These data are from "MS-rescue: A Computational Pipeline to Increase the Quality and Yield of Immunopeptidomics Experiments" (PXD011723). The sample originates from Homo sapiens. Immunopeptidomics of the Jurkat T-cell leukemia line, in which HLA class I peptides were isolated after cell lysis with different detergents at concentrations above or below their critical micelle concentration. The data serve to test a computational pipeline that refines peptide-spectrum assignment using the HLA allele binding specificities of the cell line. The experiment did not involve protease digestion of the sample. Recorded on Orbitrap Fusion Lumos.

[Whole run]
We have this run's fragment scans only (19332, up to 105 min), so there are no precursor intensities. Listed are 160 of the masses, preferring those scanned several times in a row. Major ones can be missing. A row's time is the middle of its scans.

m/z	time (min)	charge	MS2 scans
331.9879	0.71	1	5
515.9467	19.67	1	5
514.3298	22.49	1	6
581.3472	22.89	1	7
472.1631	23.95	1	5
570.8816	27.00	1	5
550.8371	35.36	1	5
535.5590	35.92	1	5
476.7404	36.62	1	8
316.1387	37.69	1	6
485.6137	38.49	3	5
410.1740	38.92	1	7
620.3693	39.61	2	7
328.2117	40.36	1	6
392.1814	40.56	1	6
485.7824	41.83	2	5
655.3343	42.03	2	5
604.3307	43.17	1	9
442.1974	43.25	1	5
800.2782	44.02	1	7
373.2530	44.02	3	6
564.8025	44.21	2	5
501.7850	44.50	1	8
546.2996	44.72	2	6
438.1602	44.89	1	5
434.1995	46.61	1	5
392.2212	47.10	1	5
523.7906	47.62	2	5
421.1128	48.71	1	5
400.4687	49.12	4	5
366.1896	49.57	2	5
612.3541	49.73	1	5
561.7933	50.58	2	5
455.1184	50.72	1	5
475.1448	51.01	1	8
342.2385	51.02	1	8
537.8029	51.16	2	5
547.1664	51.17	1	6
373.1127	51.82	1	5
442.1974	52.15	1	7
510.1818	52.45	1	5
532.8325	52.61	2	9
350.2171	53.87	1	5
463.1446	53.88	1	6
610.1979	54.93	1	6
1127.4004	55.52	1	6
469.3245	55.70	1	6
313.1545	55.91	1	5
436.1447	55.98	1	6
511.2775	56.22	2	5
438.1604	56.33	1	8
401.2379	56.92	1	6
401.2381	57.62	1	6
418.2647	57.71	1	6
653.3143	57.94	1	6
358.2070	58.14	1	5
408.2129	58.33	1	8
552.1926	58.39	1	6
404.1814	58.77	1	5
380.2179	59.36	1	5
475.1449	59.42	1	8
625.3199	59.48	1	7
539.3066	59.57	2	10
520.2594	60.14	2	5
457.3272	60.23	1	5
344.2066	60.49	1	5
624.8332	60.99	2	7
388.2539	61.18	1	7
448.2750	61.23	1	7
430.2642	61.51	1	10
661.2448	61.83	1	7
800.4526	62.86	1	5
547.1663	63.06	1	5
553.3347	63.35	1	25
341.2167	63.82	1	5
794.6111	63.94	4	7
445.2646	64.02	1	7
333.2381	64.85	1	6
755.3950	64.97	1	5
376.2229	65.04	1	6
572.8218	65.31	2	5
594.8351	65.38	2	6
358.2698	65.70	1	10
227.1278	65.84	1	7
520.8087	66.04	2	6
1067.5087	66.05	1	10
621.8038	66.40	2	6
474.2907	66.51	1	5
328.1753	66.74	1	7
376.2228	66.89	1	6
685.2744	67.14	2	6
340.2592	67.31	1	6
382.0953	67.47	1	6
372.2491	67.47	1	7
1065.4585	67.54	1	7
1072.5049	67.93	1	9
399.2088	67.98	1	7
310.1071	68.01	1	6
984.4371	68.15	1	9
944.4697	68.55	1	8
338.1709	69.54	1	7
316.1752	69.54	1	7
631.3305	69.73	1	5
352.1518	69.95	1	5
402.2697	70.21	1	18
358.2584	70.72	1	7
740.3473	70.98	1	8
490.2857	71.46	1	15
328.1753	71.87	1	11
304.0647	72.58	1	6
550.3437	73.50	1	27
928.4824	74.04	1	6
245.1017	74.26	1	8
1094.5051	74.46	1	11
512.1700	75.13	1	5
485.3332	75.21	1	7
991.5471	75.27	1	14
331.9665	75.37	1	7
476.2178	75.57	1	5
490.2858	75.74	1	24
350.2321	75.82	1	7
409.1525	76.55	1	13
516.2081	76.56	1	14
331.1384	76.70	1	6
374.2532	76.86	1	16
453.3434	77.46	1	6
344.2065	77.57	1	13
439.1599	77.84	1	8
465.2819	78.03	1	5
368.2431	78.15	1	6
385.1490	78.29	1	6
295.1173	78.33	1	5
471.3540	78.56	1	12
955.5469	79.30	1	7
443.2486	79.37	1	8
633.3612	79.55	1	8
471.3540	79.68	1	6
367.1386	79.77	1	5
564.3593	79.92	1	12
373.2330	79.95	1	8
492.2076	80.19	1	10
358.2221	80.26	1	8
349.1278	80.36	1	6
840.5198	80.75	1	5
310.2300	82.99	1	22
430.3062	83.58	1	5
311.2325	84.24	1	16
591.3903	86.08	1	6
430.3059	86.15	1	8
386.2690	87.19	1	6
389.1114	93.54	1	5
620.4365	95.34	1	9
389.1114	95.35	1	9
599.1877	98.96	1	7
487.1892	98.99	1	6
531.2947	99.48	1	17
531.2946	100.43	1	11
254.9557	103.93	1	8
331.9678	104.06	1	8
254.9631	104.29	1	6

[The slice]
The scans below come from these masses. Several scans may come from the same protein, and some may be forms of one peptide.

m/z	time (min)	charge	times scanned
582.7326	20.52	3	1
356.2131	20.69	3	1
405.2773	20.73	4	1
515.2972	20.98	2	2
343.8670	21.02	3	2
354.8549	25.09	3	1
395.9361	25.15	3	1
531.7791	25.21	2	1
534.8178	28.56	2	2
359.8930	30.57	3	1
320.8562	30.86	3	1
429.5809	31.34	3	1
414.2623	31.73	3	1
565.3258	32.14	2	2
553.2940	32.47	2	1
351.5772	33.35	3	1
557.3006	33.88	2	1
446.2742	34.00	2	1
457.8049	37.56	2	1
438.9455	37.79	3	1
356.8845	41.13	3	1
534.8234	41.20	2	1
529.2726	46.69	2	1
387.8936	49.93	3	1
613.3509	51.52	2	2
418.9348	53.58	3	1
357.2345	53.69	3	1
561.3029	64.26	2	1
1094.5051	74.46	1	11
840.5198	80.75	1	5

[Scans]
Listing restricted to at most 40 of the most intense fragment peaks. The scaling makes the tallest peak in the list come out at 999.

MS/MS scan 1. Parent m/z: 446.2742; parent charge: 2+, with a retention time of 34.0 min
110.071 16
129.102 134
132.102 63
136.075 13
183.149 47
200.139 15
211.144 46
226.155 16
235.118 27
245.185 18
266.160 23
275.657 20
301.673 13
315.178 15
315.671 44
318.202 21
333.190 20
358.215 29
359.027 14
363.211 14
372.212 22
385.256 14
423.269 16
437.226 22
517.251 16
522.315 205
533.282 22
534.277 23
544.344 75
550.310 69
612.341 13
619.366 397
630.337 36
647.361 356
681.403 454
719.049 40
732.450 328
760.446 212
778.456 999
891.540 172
Assigned peaks: 132.102 is y1 +L | 245.185 is y2 +I | 544.344 is y5 +KGN | 681.403 is y6 +H | 778.456 is y7 +P | 211.144 is b2 +LP | 647.361 is b6 | 760.446 is b7 +I | 630.337 is b6-NH3 | 315.178 is b6-H2O(2+) | 315.671 is b6-NH3(2+) | 372.212 is b7-NH3(2+) | 183.149 is a2 | 619.366 is a6 | 732.450 is a7 | 891.540 is precursor | 235.118 is internal-PH | 266.160 is internal-HK | 363.211 is internal-PHK | 437.226 is internal-HKGN | 534.277 is internal-PHKGN | 110.071 is imm. H
Call: LPHKGNIL
Match probability: 98%
From: Transmembrane protein 126A (TMEM126A, Q9H061)

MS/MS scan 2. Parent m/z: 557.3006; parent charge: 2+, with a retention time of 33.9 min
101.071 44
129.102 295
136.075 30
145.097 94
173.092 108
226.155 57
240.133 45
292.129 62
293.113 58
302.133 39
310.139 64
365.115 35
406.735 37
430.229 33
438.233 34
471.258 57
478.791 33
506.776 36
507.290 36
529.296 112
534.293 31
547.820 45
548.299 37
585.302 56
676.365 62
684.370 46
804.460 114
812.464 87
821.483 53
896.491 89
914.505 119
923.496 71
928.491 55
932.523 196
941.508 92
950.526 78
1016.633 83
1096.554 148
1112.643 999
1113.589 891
Assigned peaks: 310.139 is y2 +QY | 438.233 is y3 +K | 585.302 is y4 +F | 684.370 is y5 +V | 812.464 is y6 +K | 406.735 is y6(2+) | 941.508 is y7 +E | 471.258 is y7(2+) | 506.776 is y8(2+) +A | 173.092 is b2 +TA | 302.133 is b3 +E | 430.229 is b4 +K | 529.296 is b5 +V | 676.365 is b6 +F | 804.460 is b7 +K | 932.523 is b8 +Q | 292.129 is y2-H2O | 293.113 is y2-NH3 | 923.496 is y7-H2O | 914.505 is b8-H2O | 145.097 is a2 | 548.299 is precursor-H2O(2+) | 1113.589 is precursor | 101.071 is imm. Q | 136.075 is imm. Y
Call: TAEKVFKQY
Match probability: 99%
From: Immunoglobulin G-binding protein G (spg, P06654, Streptococcus sp.), a common contaminant

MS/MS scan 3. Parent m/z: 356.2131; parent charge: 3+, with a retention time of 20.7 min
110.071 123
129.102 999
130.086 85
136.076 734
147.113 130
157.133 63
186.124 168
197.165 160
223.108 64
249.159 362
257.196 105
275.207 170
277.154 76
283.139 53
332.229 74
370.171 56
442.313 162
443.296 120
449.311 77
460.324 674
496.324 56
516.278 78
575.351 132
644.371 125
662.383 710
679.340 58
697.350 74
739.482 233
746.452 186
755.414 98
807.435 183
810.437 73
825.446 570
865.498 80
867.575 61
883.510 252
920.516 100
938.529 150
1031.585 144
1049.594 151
Assigned peaks: 147.113 is y1 +K | 275.207 is y2 +K | 460.324 is y4 +GK | 575.351 is y5 +D | 662.383 is y6 +S | 825.446 is y7 +Y | 938.529 is y8 +L | 920.516 is b8 | 129.102 is y1-H2O | 130.086 is y1-NH3 | 257.196 is y2-H2O | 442.313 is y4-H2O | 443.296 is y4-NH3 | 644.371 is y6-H2O | 807.435 is y7-H2O | 186.124 is internal-GK | 249.159 is internal-LY-CO | 277.154 is internal-LY | 136.076 is imm. Y
Call: KLYSDGKKK
Match probability: 99%
From: Disintegrin and metalloproteinase domain-containing protein 10 (ADAM10, O14672)

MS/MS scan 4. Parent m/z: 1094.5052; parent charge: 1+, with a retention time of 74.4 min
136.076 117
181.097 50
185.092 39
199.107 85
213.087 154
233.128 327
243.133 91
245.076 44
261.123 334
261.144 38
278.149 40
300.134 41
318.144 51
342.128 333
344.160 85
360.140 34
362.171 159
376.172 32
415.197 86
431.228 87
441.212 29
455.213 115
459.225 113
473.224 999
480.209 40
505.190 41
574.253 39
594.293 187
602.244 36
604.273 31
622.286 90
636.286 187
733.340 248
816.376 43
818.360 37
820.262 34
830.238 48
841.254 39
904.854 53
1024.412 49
Assigned peaks: 261.144 is y2 +EL | 376.172 is y3 +D | 473.224 is y4 +P | 636.286 is y5 +Y | 733.340 is y6 +P | 261.123 is b2 +YP | 362.171 is b3 +T | 459.225 is b4 +P | 622.286 is b5 +Y | 243.133 is y2-H2O | 455.213 is y4-H2O | 816.376 is y7-H2O | 441.212 is b4-H2O | 604.273 is b5-H2O | 233.128 is a2 | 431.228 is a4 | 594.293 is a5 | 181.097 is internal-PT-H2O | 185.092 is internal-PD-CO | 199.107 is internal-PT | 213.087 is internal-PD | 245.076 is internal-DE | 342.128 is internal-PDE | 505.190 is internal-YPDE | 602.244 is internal-PYPDE | 136.076 is imm. Y
Call: YPTPYPDEL
Match probability: 99%
From: Erbin (ERBIN, Q96RT1)

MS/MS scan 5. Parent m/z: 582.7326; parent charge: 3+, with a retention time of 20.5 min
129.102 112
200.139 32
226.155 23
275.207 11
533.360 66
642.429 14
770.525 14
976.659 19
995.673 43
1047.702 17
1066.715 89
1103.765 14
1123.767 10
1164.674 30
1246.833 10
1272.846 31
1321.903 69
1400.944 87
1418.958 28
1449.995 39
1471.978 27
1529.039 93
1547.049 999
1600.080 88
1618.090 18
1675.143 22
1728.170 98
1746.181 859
Assigned peaks: 275.207 is y2 +KK | 642.429 is y6 | 770.525 is y7 +K | 995.673 is y9 +PK | 1123.767 is y10 +K | 1321.903 is y12 +VV | 1449.995 is y13 +K | 1547.049 is y14 +P | 1675.143 is y15 +K | 200.139 is b2 +AK | 976.659 is b9 | 1246.833 is b12 +KAA | 1471.978 is b14 +PK | 1600.080 is b15 +K | 129.102 is y1-H2O | 1746.181 is precursor | 226.155 is internal-KP
Call: AKPKVVKPKKAAPKKK
Match probability: 99%
From: Histone H1.2 (H1-2, P16403)

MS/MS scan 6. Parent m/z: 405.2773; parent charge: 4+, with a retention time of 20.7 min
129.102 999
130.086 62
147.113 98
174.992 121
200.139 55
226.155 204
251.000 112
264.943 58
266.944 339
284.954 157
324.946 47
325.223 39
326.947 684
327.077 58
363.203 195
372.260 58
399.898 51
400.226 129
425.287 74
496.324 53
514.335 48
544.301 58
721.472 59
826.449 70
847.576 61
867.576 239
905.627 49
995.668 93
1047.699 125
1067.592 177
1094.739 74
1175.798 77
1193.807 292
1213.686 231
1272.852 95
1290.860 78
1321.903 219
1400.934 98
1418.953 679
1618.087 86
Relative to scan 5, this peptide measures about 128.10 Da lighter. Shared peaks include scan 5's b2. Moved by the same mass: scan 5's y2 to 147.113 (y1 here), y6 to 514.335 (y5 here), y9 to 867.576 (y8 here), y10 to 995.668 (y9 here), y12 to 1193.807 (y11 here).
Assigned peaks: 147.113 is y1 +K | 372.260 is y3 +PK | 514.335 is y5 +AA | 867.576 is y8 +PKK | 995.668 is y9 +K | 1094.739 is y10 +V | 1193.807 is y11 +V | 1321.903 is y12 +K | 1418.953 is y13 +P | 200.139 is b2 +AK | 425.287 is b4 +PK | 1175.798 is b11 | 129.102 is y1-H2O | 130.086 is y1-NH3 | 1618.087 is precursor | 325.223 is internal-PKV | 496.324 is internal-PKKAA
Call: AKPKVVKPKKAAPKK
Match probability: 99%
From: Histone H1.2 (H1-2, P16403)

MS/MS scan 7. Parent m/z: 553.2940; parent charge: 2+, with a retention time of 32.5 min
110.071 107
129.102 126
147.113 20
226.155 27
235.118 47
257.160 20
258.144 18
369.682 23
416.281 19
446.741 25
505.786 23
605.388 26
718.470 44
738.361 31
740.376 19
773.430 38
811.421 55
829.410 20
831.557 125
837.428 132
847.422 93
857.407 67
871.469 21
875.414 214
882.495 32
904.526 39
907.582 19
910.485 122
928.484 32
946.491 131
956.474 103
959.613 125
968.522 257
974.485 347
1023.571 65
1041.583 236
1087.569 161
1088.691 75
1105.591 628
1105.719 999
Assigned peaks: 871.469 is y7 | 968.522 is y8 +P | 235.118 is b2 +HP | 875.414 is b7 | 974.485 is b8 +V | 904.526 is y8-CH4SO | 811.421 is b7-CH4SO | 857.407 is b7-H2O | 910.485 is b8-CH4SO | 956.474 is b8-H2O | 847.422 is a7 | 946.491 is a8 | 738.361 is internal-PDKM(ox)HL | 110.071 is imm. H
Call: HPDKM(ox)HLVL
Match probability: 95%
From: tRNA N(3)-cytidine methyltransferase METTL6 (METTL6, Q8TCB7)

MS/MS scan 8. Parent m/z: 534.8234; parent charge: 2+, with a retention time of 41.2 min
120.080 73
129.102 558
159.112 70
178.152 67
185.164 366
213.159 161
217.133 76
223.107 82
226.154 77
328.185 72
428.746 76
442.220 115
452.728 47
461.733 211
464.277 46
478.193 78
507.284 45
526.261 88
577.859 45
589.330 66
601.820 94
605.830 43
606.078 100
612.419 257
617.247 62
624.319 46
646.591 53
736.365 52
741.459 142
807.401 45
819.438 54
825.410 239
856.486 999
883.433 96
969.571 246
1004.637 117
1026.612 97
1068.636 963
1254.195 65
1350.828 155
Assigned peaks: 612.419 is y5 | 741.459 is y6 +E | 856.486 is y7 +D | 428.746 is y7(2+) | 969.571 is y8 +I | 213.159 is b2 +VI | 328.185 is b3 +D | 129.102 is y1-H2O | 185.164 is a2 | 1068.636 is precursor
Call: VIDEPVRLK
Match probability: 99%
From: Proliferation marker protein Ki-67 (MKI67, P46013)

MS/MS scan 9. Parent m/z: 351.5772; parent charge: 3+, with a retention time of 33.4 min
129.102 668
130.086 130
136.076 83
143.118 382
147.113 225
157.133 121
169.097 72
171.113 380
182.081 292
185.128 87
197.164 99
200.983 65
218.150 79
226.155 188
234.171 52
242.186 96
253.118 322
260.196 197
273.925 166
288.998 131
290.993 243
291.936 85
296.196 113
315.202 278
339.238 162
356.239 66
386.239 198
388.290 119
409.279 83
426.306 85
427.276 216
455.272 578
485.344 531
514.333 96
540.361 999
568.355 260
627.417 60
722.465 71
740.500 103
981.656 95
Assigned peaks: 147.113 is y1 +K | 218.150 is y2 +A | 315.202 is y3 +P | 386.239 is y4 +A | 514.333 is y5 +K | 627.417 is y6 +L | 740.500 is y7 +L | 242.186 is b2 +KL | 426.306 is b4 +AL | 129.102 is y1-H2O | 130.086 is y1-NH3 | 296.196 is b3-NH3 | 409.279 is b4-NH3
Call: KLALLKAPAK
Match probability: 99%
From: Leydig cell tumor 10 kDa protein homolog (C19orf53, Q9UNZ5)

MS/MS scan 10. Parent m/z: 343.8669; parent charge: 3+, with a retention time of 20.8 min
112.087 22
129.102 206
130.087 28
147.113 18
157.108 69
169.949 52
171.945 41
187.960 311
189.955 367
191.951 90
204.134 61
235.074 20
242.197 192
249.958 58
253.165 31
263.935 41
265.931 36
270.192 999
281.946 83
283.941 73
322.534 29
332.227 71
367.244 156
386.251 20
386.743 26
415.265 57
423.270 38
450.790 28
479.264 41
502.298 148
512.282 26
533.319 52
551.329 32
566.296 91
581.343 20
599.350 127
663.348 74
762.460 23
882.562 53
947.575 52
Assigned peaks: 147.113 is y1 +K | 204.134 is y2 +G | 332.227 is y3 +K | 479.264 is y4 +M(ox) | 566.296 is y5 +S | 663.348 is y6 +P | 270.192 is b2 +RL | 367.244 is b3 +P | 551.329 is b5 +PS | 129.102 is y1-H2O | 130.087 is y1-NH3 | 415.265 is y4-CH4SO | 502.298 is y5-CH4SO | 599.350 is y6-CH4SO | 253.165 is b2-NH3 | 533.319 is b5-H2O | 762.460 is b7-CH4SO | 242.197 is a2 | 322.534 is precursor-CH4SO(3+) | 235.074 is internal-SM(ox) | 112.087 is imm. R-NH3
Call: RLPPSM(ox)KGK
Match probability: 99%
From: RNA polymerase-associated protein CTR9 homolog (CTR9, Q6PD62)

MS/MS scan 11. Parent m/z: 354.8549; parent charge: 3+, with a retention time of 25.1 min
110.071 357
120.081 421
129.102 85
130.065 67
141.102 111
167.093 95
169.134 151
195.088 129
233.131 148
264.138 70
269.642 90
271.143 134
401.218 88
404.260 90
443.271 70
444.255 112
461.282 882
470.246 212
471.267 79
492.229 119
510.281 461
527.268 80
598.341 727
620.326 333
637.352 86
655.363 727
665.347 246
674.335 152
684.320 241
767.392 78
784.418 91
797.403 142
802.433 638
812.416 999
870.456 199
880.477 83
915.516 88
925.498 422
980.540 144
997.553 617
Assigned peaks: 404.260 is y3 +TRK | 461.282 is y4 +G | 598.341 is y5 +H | 655.363 is y6 +G | 802.433 is y7 +F | 915.516 is y8 +L | 129.102 is y1-H2O | 443.271 is y4-H2O | 444.255 is y4-NH3 | 637.352 is y6-H2O | 784.418 is y7-H2O | 401.218 is b4-CH4SO | 233.131 is a2 | 167.093 is internal-GH-CO | 195.088 is internal-GH | 110.071 is imm. H | 120.081 is imm. F
Call: M(ox)LFGHGTRK
Match probability: 99%
From: Radical S-adenosyl methionine domain-containing protein 1, mitochondrial (RSAD1, Q9HA92)

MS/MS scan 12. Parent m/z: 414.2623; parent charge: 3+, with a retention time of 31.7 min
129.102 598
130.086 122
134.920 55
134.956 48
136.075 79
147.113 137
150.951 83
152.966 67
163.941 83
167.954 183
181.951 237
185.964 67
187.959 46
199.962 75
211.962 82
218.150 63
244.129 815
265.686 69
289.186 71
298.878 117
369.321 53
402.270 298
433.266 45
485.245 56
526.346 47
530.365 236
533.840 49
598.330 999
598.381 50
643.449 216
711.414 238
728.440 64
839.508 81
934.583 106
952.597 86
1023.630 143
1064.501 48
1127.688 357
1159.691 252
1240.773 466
Assigned peaks: 147.113 is y1 +K | 218.150 is y2 +A | 289.186 is y3 +A | 402.270 is y4 +L | 530.365 is y5 +K | 265.686 is y5(2+) | 643.449 is y6 +I | 1127.688 is y10 | 598.330 is b5 | 711.414 is b6 +I | 839.508 is b7 +K | 952.597 is b8 +L | 1023.630 is b9 +A | 129.102 is y1-H2O | 130.086 is y1-NH3 | 934.583 is b8-H2O | 1240.773 is precursor | 485.245 is internal-VRND
Call: IVRNDIKLAAK
Match probability: 99%
From: Serrate RNA effector molecule homolog (SRRT, Q9BXP5)

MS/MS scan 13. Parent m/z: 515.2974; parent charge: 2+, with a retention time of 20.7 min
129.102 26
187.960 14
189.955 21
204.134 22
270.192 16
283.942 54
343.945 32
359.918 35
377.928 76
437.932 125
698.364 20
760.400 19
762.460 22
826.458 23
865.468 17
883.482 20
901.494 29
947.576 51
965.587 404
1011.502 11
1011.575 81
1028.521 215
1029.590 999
Assigned peaks: 204.134 is y2 +GK | 760.400 is y7 | 270.192 is b2 +RL | 698.364 is b6 | 826.458 is b7 +K | 883.482 is b8 +G | 129.102 is y1-H2O | 762.460 is b7-CH4SO | 865.468 is b8-H2O | 1029.590 is precursor
Call: RLPPSM(ox)KGK
Match probability: 90%
From: RNA polymerase-associated protein CTR9 homolog (CTR9, Q6PD62)

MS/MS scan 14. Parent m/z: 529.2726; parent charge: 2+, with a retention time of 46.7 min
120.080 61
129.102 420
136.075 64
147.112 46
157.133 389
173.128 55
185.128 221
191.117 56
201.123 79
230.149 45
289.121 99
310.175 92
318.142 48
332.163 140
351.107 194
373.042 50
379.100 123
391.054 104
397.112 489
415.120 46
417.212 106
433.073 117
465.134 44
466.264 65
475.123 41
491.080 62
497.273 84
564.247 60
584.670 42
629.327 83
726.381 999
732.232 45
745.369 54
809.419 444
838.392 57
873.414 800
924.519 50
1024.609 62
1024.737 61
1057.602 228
Assigned peaks: 147.112 is y1 +K | 310.175 is y2 +Y | 466.264 is y4 +GV | 629.327 is y5 +Y | 726.381 is y6 +P | 873.414 is y7 +M(ox) | 185.128 is b2 +AI | 332.163 is b3 +M(ox) | 129.102 is y1-H2O | 809.419 is y7-CH4SO | 157.133 is a2 | 497.273 is precursor-CH4SO(2+) | 318.142 is internal-PYG | 417.212 is internal-PYGV | 136.075 is imm. Y
Call: AIM(ox)PYGVYK
Match probability: 99%
From: Arginyl-tRNA--protein transferase 1 (ATE1, O95260)

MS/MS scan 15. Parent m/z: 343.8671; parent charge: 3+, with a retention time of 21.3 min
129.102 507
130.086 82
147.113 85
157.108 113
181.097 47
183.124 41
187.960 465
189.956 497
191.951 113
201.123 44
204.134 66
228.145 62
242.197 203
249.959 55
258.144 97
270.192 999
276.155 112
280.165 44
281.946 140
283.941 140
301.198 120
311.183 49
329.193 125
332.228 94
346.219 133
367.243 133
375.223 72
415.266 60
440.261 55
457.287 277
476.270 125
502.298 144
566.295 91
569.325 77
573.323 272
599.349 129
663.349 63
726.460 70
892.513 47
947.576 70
The same precursor as scan 10. Shared peaks include scan 10's b2, b3, y1, y2, y3, y5 and y6.
Assigned peaks: 147.113 is y1 +K | 204.134 is y2 +G | 332.228 is y3 +K | 566.295 is y5 +SM(ox) | 663.349 is y6 +P | 270.192 is b2 +RL | 367.243 is b3 +P | 129.102 is y1-H2O | 130.086 is y1-NH3 | 415.266 is y4-CH4SO | 502.298 is y5-CH4SO | 599.349 is y6-CH4SO | 242.197 is a2
Call: RLPPSM(ox)KGK
Match probability: 99%
From: RNA polymerase-associated protein CTR9 homolog (CTR9, Q6PD62)

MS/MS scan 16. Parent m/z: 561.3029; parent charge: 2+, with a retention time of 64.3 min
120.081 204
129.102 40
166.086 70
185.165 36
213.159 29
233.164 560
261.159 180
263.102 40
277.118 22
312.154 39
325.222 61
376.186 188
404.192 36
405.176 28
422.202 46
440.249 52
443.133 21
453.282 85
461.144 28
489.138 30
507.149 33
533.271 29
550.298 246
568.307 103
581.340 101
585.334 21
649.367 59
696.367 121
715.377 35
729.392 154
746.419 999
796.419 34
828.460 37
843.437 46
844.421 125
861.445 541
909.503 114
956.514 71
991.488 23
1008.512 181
Assigned peaks: 166.086 is y1 +F | 422.202 is y3 +QQ | 550.298 is y4 +K | 649.367 is y5 +V | 746.419 is y6 +P | 861.445 is y7 +D | 1008.512 is y8 +F | 261.159 is b2 +IF | 376.186 is b3 +D | 828.460 is b7 | 956.514 is b8 +Q | 277.118 is y2-NH3 | 404.192 is y3-H2O | 405.176 is y3-NH3 | 533.271 is y4-NH3 | 729.392 is y6-NH3 | 843.437 is y7-H2O | 844.421 is y7-NH3 | 991.488 is y8-NH3 | 233.164 is a2 | 263.102 is internal-FD | 312.154 is internal-DPV | 325.222 is internal-PVK | 440.249 is internal-DPVK | 453.282 is internal-PVKQ | 581.340 is internal-PVKQQ | 120.081 is imm. F
Call: IFDPVKQQF
Match probability: 99%
From: Chromodomain-helicase-DNA-binding protein 7 (CHD7, Q9P2D1)

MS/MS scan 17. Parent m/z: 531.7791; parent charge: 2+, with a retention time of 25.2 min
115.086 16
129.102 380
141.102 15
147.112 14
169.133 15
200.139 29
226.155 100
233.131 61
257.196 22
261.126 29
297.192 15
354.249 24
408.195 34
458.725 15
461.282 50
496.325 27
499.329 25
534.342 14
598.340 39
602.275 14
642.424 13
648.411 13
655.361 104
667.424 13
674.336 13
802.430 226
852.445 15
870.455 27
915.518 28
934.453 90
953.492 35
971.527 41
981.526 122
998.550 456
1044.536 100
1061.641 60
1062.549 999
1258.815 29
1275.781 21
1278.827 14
Same neutral mass as scan 11, at another charge and at about the same time. Shared peaks include scan 11's y4, y5, y6, y7 and y8.
Assigned peaks: 147.112 is y1 +K | 461.282 is y4 +GTR | 598.340 is y5 +H | 655.361 is y6 +G | 802.430 is y7 +F | 915.518 is y8 +L | 261.126 is b2 +M(ox)L | 408.195 is b3 +F | 602.275 is b5 +GH | 458.725 is b8(2+) +GTR | 129.102 is y1-H2O | 852.445 is b8-CH4SO | 233.131 is a2 | 1062.549 is precursor
Call: M(ox)LFGHGTRK
Match probability: 99%
From: Radical S-adenosyl methionine domain-containing protein 1, mitochondrial (RSAD1, Q9HA92)

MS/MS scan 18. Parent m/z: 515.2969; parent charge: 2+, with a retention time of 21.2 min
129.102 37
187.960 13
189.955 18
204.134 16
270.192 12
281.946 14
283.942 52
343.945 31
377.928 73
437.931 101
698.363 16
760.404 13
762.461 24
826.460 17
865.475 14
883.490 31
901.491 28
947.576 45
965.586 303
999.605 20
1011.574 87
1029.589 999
Same precursor as scan 13. Recurring here: that scan's b2, b6, b7, b8, y2 and y7.
Assigned peaks: 204.134 is y2 +GK | 760.404 is y7 | 270.192 is b2 +RL | 698.363 is b6 | 826.460 is b7 +K | 883.490 is b8 +G | 129.102 is y1-H2O | 762.461 is b7-CH4SO | 865.475 is b8-H2O | 1029.589 is precursor
Call: RLPPSM(ox)KGK
Match probability: 90%
From: RNA polymerase-associated protein CTR9 homolog (CTR9, Q6PD62)

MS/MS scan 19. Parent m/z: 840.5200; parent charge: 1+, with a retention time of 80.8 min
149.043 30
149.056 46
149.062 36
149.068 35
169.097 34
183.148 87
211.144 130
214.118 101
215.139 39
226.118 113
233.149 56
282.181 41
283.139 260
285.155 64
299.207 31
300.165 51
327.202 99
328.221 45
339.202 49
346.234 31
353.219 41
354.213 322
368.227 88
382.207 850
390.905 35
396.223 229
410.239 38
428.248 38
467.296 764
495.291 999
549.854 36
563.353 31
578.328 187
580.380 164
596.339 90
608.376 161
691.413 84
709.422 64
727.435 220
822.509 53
Assigned peaks: 233.149 is y2 +TL | 346.234 is y3 +L | 727.435 is y8 | 211.144 is b2 +IP | 282.181 is b3 +A | 339.202 is b4 +G | 396.223 is b5 +G | 495.291 is b6 +V | 608.376 is b7 +L | 709.422 is b8 +T | 215.139 is y2-H2O | 328.221 is y3-H2O | 691.413 is b8-H2O | 183.148 is a2 | 368.227 is a5 | 467.296 is a6 | 580.380 is a7 | 822.509 is precursor-H2O | 214.118 is internal-GGV | 226.118 is internal-PAG | 283.139 is internal-PAGG | 285.155 is internal-AGGV | 327.202 is internal-GGVL | 382.207 is internal-PAGGV
Call: IPAGGVLTL
Match probability: 99%
From: Neutral amino acid transporter B(0) (SLC1A5, Q15758)

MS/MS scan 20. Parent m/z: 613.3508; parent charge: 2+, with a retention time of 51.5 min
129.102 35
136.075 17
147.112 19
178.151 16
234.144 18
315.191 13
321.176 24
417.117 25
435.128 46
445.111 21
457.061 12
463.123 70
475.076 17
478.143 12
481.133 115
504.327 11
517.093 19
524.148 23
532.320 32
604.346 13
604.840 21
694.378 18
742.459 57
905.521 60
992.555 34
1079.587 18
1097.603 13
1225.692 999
Assigned peaks: 147.112 is y1 +K | 234.144 is y2 +S | 321.176 is y3 +S | 694.378 is y6 +PLY | 532.320 is b4 | 315.191 is b5(2+) +P | 742.459 is b6 +L | 905.521 is b7 +Y | 992.555 is b8 +S | 1079.587 is b9 +S | 129.102 is y1-H2O | 504.327 is a4 | 604.346 is precursor-H2O(2+) | 604.840 is precursor-NH3(2+) | 1225.692 is precursor | 136.075 is imm. Y
Call: RLYVPLYSSK
Match probability: 99%
From: E3 ubiquitin-protein ligase UBR5 (UBR5, O95071)

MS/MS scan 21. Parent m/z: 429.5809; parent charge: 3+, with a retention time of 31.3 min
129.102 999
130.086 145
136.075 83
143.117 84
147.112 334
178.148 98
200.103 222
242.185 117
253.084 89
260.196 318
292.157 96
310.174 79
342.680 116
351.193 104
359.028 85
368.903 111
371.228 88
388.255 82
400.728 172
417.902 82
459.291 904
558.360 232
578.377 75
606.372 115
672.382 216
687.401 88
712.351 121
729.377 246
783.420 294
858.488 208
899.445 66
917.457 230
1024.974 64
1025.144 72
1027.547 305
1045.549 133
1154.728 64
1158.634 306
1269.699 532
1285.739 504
Assigned peaks: 147.112 is y1 +K | 260.196 is y2 +L | 388.255 is y3 +Q | 459.291 is y4 +A | 558.360 is y5 +V | 687.401 is y6 +E | 917.457 is y8 +DD | 1045.549 is y9 +K | 1158.634 is y10 +L | 242.185 is b2 +KL | 729.377 is b6 | 1027.547 is b9 +VAQ | 129.102 is y1-H2O | 130.086 is y1-NH3 | 371.228 is y3-NH3 | 899.445 is y8-H2O | 292.157 is b5-NH3(2+) | 712.351 is b6-NH3 | 200.103 is internal-AQ
Call: KLKDDEVAQLK
Match probability: 99%
From: L-lactate dehydrogenase B chain (LDHB, P07195)

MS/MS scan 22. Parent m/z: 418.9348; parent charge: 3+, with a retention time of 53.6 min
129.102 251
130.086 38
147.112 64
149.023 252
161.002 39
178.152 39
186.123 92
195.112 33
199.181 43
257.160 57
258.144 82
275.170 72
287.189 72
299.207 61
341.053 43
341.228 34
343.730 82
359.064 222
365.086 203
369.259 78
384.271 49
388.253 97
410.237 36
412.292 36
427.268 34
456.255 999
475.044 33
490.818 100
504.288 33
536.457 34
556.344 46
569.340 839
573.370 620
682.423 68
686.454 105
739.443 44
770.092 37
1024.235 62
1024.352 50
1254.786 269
Assigned peaks: 147.112 is y1 +K | 275.170 is y2 +Q | 388.253 is y3 +I | 573.370 is y5 +GK | 287.189 is y5(2+) | 686.454 is y6 +L | 343.730 is y6(2+) | 341.228 is b3 +RLA | 456.255 is b4 +D | 569.340 is b5 +L | 682.423 is b6 +L | 739.443 is b7 +G | 490.818 is b9(2+) +KI | 129.102 is y1-H2O | 130.086 is y1-NH3 | 257.160 is y2-H2O | 258.144 is y2-NH3 | 556.344 is y5-NH3 | 1254.786 is precursor | 186.123 is internal-GK | 299.207 is internal-LGK | 412.292 is internal-LLGK
Call: RLADLLGKIQK
Match probability: 99%
From: Cytoplasmic dynein 1 heavy chain 1 (DYNC1H1, Q14204)

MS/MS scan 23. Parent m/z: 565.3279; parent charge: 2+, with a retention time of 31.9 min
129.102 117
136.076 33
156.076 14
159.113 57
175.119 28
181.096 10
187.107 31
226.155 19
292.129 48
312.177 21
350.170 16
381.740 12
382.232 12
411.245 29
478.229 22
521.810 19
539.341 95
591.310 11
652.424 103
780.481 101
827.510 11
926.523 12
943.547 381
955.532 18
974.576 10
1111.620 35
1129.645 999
Assigned peaks: 175.119 is y1 +R | 312.177 is y2 +H | 411.245 is y3 +V | 539.341 is y4 +K | 652.424 is y5 +I | 780.481 is y6 +Q | 943.547 is y7 +Y | 521.810 is y8(2+) +V | 187.107 is b2 +SV | 350.170 is b3 +Y | 478.229 is b4 +Q | 591.310 is b5 +I | 955.532 is b8 +KVH | 382.232 is y6-NH3(2+) | 926.523 is y7-NH3 | 159.113 is a2 | 1129.645 is precursor | 292.129 is internal-YQ | 136.076 is imm. Y
Call: SVYQIKVHR
Match probability: 99%
From: Cytoplasmic dynein 1 heavy chain 1 (DYNC1H1, Q14204)

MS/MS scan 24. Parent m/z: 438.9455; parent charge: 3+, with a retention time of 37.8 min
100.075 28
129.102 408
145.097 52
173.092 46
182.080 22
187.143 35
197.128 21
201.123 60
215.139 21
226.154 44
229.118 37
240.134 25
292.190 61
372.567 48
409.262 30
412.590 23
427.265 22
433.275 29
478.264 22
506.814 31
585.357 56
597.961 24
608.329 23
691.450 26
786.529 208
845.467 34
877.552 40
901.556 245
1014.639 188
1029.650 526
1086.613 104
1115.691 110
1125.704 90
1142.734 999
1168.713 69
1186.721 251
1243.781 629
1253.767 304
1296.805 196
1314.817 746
Assigned peaks: 786.529 is y6 | 901.556 is y7 +D | 1029.650 is y8 +K | 1142.734 is y9 +L | 1243.781 is y10 +T | 173.092 is b2 +AT | 1168.713 is b10 | 129.102 is y1-H2O | 506.814 is y8-NH3(2+) | 1125.704 is y9-NH3 | 145.097 is a2 | 1314.817 is precursor | 187.143 is internal-TL-CO | 197.128 is internal-TL-H2O | 201.123 is internal-DI-CO | 215.139 is internal-TL | 229.118 is internal-DI
Call: ATLKDITRRLK
Match probability: 98%
From: ATP synthase F(1) complex subunit gamma, mitochondrial (ATP5F1C, P36542)

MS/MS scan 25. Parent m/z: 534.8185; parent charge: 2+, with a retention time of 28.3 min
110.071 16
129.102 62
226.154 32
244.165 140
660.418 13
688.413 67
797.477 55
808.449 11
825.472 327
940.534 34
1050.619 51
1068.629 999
Assigned peaks: 244.165 is y2 +PK | 688.413 is b6 | 825.472 is b7 +H | 129.102 is y1-H2O | 226.154 is y2-H2O | 808.449 is b7-NH3 | 660.418 is a6 | 797.477 is a7 | 1068.629 is precursor | 110.071 is imm. H
Call: RLAYIAHPK
Match probability: 90%
From: Large ribosomal subunit protein eL29 (RPL29, P47914)

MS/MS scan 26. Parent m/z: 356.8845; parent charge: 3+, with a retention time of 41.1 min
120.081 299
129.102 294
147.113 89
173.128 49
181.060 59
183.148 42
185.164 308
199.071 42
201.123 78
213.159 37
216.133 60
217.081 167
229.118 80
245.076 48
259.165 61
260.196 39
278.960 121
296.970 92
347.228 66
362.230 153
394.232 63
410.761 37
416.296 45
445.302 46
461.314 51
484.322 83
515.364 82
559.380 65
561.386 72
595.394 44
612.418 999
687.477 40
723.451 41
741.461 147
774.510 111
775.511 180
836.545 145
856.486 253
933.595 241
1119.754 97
Same neutral mass as scan 8, at another charge and at about the same time. Shared peaks include scan 8's b2, y5, y6 and y7.
Assigned peaks: 147.113 is y1 +K | 260.196 is y2 +L | 416.296 is y3 +R | 515.364 is y4 +V | 612.418 is y5 +P | 741.461 is y6 +E | 856.486 is y7 +D | 213.159 is b2 +VI | 129.102 is y1-H2O | 595.394 is y5-NH3 | 723.451 is y6-H2O | 362.230 is y6-H2O(2+) | 185.164 is a2 | 201.123 is internal-ID-CO | 217.081 is internal-DE-CO | 229.118 is internal-ID | 245.076 is internal-DE
Call: VIDEPVRLK
Match probability: 99%
From: Proliferation marker protein Ki-67 (MKI67, P46013)

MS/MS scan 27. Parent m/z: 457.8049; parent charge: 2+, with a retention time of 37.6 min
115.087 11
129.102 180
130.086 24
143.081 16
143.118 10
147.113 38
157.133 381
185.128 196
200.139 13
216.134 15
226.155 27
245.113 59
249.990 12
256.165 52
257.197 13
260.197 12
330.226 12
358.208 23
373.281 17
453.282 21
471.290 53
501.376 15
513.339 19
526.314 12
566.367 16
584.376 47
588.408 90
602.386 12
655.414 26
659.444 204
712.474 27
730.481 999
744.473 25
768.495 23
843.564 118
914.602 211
Assigned peaks: 147.113 is y1 +K | 260.197 is y2 +L | 373.281 is y3 +L | 501.376 is y4 +K | 588.408 is y5 +S | 659.444 is y6 +A | 330.226 is y6(2+) | 730.481 is y7 +A | 843.564 is y8 +L | 185.128 is b2 +AL | 256.165 is b3 +A | 655.414 is b7 | 768.495 is b8 +L | 129.102 is y1-H2O | 130.086 is y1-NH3 | 712.474 is y7-H2O | 157.133 is a2 | 914.602 is precursor | 115.087 is internal-AA-CO | 143.081 is internal-AA | 216.134 is internal-SK | 358.208 is internal-AASK
Call: ALAASKLLK
Match probability: 99%
From: Vacuolar protein sorting-associated protein 35 (VPS35, Q96QK1)

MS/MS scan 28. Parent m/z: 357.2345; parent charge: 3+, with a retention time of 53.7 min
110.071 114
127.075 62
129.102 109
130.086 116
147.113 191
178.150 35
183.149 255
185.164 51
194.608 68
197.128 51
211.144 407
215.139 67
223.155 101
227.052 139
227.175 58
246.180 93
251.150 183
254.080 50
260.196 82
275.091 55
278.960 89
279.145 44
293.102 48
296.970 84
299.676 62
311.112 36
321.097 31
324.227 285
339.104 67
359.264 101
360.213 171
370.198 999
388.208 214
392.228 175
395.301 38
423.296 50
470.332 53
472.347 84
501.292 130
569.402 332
Assigned peaks: 147.113 is y1 +K | 246.180 is y2 +V | 359.264 is y3 +L | 472.347 is y4 +L | 569.402 is y5 +P | 251.150 is b2 +HI | 388.208 is b3 +H | 194.608 is b3(2+) | 501.292 is b4 +I | 299.676 is b5(2+) +P | 129.102 is y1-H2O | 130.086 is y1-NH3 | 370.198 is b3-H2O | 223.155 is a2 | 360.213 is a3 | 183.149 is internal-IP-CO | 211.144 is internal-IP | 227.175 is internal-LL | 324.227 is internal-IPL | 423.296 is internal-PLLV | 110.071 is imm. H
Call: HIHIPLLVK
Match probability: 99%
From: Retinol dehydrogenase 14 (RDH14, Q9HBH5)

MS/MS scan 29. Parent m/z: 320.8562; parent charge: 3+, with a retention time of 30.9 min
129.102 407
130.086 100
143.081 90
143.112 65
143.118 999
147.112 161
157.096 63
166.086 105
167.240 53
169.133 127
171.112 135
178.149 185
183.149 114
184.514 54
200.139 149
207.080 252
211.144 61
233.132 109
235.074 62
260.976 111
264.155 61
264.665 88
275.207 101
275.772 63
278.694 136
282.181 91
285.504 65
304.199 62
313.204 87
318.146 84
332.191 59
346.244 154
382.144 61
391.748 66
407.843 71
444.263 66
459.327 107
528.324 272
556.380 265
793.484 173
Assigned peaks: 147.112 is y1 +K | 275.207 is y2 +K | 346.244 is y3 +A | 459.327 is y4 +L | 556.380 is y5 +P | 278.694 is y5(2+) | 264.155 is y7(3+) +M(ox)S | 171.112 is b2 +GI | 318.146 is b3 +M(ox) | 129.102 is y1-H2O | 130.086 is y1-NH3 | 313.204 is y6-H2O(2+) | 143.118 is a2 | 183.149 is internal-PL-CO | 200.139 is internal-AK | 207.080 is internal-M(ox)S-CO | 211.144 is internal-PL | 235.074 is internal-M(ox)S | 282.181 is internal-PLA
Call: GIM(ox)SPLAKK
Match probability: 99%
From: AT-rich interactive domain-containing protein 5A (ARID5A, Q03989) (or a close relative)

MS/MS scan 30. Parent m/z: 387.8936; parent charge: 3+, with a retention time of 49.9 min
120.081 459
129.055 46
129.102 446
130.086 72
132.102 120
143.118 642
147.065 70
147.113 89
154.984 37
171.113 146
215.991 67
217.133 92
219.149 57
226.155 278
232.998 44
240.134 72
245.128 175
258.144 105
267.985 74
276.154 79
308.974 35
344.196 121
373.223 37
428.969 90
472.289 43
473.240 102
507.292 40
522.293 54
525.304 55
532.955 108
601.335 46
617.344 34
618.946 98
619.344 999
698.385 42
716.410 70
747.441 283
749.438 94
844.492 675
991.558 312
Assigned peaks: 147.113 is y1 +K | 276.154 is y2 +E | 522.293 is y4 +FV | 619.344 is y5 +P | 747.441 is y6 +K | 844.492 is y7 +P | 991.558 is y8 +F | 171.113 is b2 +AV | 129.102 is y1-H2O | 130.086 is y1-NH3 | 258.144 is y2-H2O | 601.335 is y5-H2O | 143.118 is a2 | 217.133 is internal-FP-CO | 226.155 is internal-PK | 245.128 is internal-FP | 344.196 is internal-VFP | 373.223 is internal-FPK | 472.289 is internal-VFPK | 473.240 is internal-PFVE | 698.385 is internal-PKPFVE | 120.081 is imm. F
Call: AVFPKPFVEK
Match probability: 99%
From: Inositol hexakisphosphate and diphosphoinositol-pentakisphosphate kinase 1 (PPIP5K1, Q6PFW1)

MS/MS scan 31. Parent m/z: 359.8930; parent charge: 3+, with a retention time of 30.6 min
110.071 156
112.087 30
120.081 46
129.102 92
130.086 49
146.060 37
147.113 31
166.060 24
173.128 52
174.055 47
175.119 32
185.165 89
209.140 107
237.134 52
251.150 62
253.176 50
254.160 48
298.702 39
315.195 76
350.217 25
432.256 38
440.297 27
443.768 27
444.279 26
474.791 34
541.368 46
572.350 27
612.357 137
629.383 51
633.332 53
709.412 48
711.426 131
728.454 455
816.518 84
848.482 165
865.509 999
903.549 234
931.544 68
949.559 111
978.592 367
Assigned peaks: 175.119 is y1 +R | 629.383 is y5 | 315.195 is y5(2+) | 728.454 is y6 +V | 865.509 is y7 +H | 978.592 is y8 +L | 350.217 is b3 +VLH | 903.549 is b8 | 612.357 is y5-NH3 | 711.426 is y6-NH3 | 848.482 is y7-NH3 | 443.768 is b8-NH3(2+) | 185.165 is a2 | 209.140 is internal-HV-CO | 237.134 is internal-HV | 251.150 is internal-LH | 440.297 is internal-VALR | 110.071 is imm. H | 112.087 is imm. R-NH3
Call: VLHVALRNR
Match probability: 99%
From: Glucose-6-phosphate isomerase (GPI, P06744)

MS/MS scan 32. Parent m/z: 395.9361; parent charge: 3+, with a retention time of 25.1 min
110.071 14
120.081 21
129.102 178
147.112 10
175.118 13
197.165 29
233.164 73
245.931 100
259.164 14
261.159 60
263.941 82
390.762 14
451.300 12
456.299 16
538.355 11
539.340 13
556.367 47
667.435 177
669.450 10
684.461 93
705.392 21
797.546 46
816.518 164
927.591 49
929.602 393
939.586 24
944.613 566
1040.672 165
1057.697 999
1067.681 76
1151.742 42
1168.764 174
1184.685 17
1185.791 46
Assigned peaks: 147.112 is y1 +K | 684.461 is y5 | 797.546 is y6 +I | 944.613 is y7 +F | 1057.697 is y8 +L | 129.102 is y1-H2O | 667.435 is y5-NH3 | 390.762 is y6-NH3(2+) | 927.591 is y7-NH3 | 1040.672 is y8-NH3 | 1185.791 is precursor | 233.164 is internal-LF-CO | 261.159 is internal-LF | 538.355 is internal-PKRR | 120.081 is imm. F
Call: KLFIPKRRK
Match probability: 85%
Not ruled out: KLFIKPRRK [15%]
The peaks leave doubt about the order of one residue pair.
From: Estradiol 17-beta-dehydrogenase 11 (HSD17B11, Q8NBQ5)

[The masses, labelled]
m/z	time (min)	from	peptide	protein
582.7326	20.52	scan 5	AKPKVVKPKKAAPKKK	H1-2
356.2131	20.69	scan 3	KLYSDGKKK	ADAM10
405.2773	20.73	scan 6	AKPKVVKPKKAAPKK	H1-2
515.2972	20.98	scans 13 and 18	RLPPSM(ox)KGK	CTR9
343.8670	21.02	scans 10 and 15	RLPPSM(ox)KGK	CTR9
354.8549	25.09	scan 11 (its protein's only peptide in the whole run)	M(ox)LFGHGTRK	RSAD1 (rests on one peptide)
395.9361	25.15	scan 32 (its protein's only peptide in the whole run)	KLFIPKRRK	HSD17B11 (rests on one peptide)
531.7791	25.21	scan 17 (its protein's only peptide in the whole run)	M(ox)LFGHGTRK	RSAD1 (rests on one peptide)
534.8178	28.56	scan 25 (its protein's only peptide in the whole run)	RLAYIAHPK	RPL29 (rests on one peptide)
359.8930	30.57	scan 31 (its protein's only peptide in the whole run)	VLHVALRNR	GPI (rests on one peptide)
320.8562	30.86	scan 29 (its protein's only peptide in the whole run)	GIM(ox)SPLAKK	ARID5A (or a close relative) (rests on one peptide)
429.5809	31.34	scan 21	KLKDDEVAQLK	LDHB
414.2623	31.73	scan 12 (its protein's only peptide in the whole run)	IVRNDIKLAAK	SRRT (rests on one peptide)
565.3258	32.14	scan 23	SVYQIKVHR	DYNC1H1
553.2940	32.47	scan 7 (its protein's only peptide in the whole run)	HPDKM(ox)HLVL	METTL6 (rests on one peptide)
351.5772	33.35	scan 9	KLALLKAPAK	C19orf53
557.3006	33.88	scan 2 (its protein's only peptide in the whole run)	TAEKVFKQY	spg of Streptococcus sp., a contaminant (rests on one peptide)
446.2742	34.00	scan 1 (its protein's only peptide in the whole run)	LPHKGNIL	TMEM126A (rests on one peptide)
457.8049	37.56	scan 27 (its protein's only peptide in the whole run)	ALAASKLLK	VPS35 (rests on one peptide)
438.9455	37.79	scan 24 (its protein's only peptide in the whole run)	ATLKDITRRLK	ATP5F1C (rests on one peptide)
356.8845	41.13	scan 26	VIDEPVRLK	MKI67
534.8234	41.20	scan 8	VIDEPVRLK	MKI67
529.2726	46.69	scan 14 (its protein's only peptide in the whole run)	AIM(ox)PYGVYK	ATE1 (rests on one peptide)
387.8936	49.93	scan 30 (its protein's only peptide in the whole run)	AVFPKPFVEK	PPIP5K1 (rests on one peptide)
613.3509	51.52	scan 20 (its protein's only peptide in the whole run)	RLYVPLYSSK	UBR5 (rests on one peptide)
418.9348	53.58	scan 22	RLADLLGKIQK	DYNC1H1
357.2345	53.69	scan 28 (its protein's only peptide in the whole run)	HIHIPLLVK	RDH14 (rests on one peptide)
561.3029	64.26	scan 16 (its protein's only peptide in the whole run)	IFDPVKQQF	CHD7 (rests on one peptide)
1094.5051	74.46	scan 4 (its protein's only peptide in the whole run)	YPTPYPDEL	ERBIN (rests on one peptide)
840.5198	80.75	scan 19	IPAGGVLTL	SLC1A5

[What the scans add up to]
- Scans 5 and 6: 2 peptides of Histone H1.2 (H1-2, P16403). These scans cover residues 198-213 of its 213 residues.
- Scans 22 and 23: 2 peptides of Cytoplasmic dynein 1 heavy chain 1 (DYNC1H1, Q14204). These scans cover residues 1603-1613 and 2957-2965 of its 4646 residues.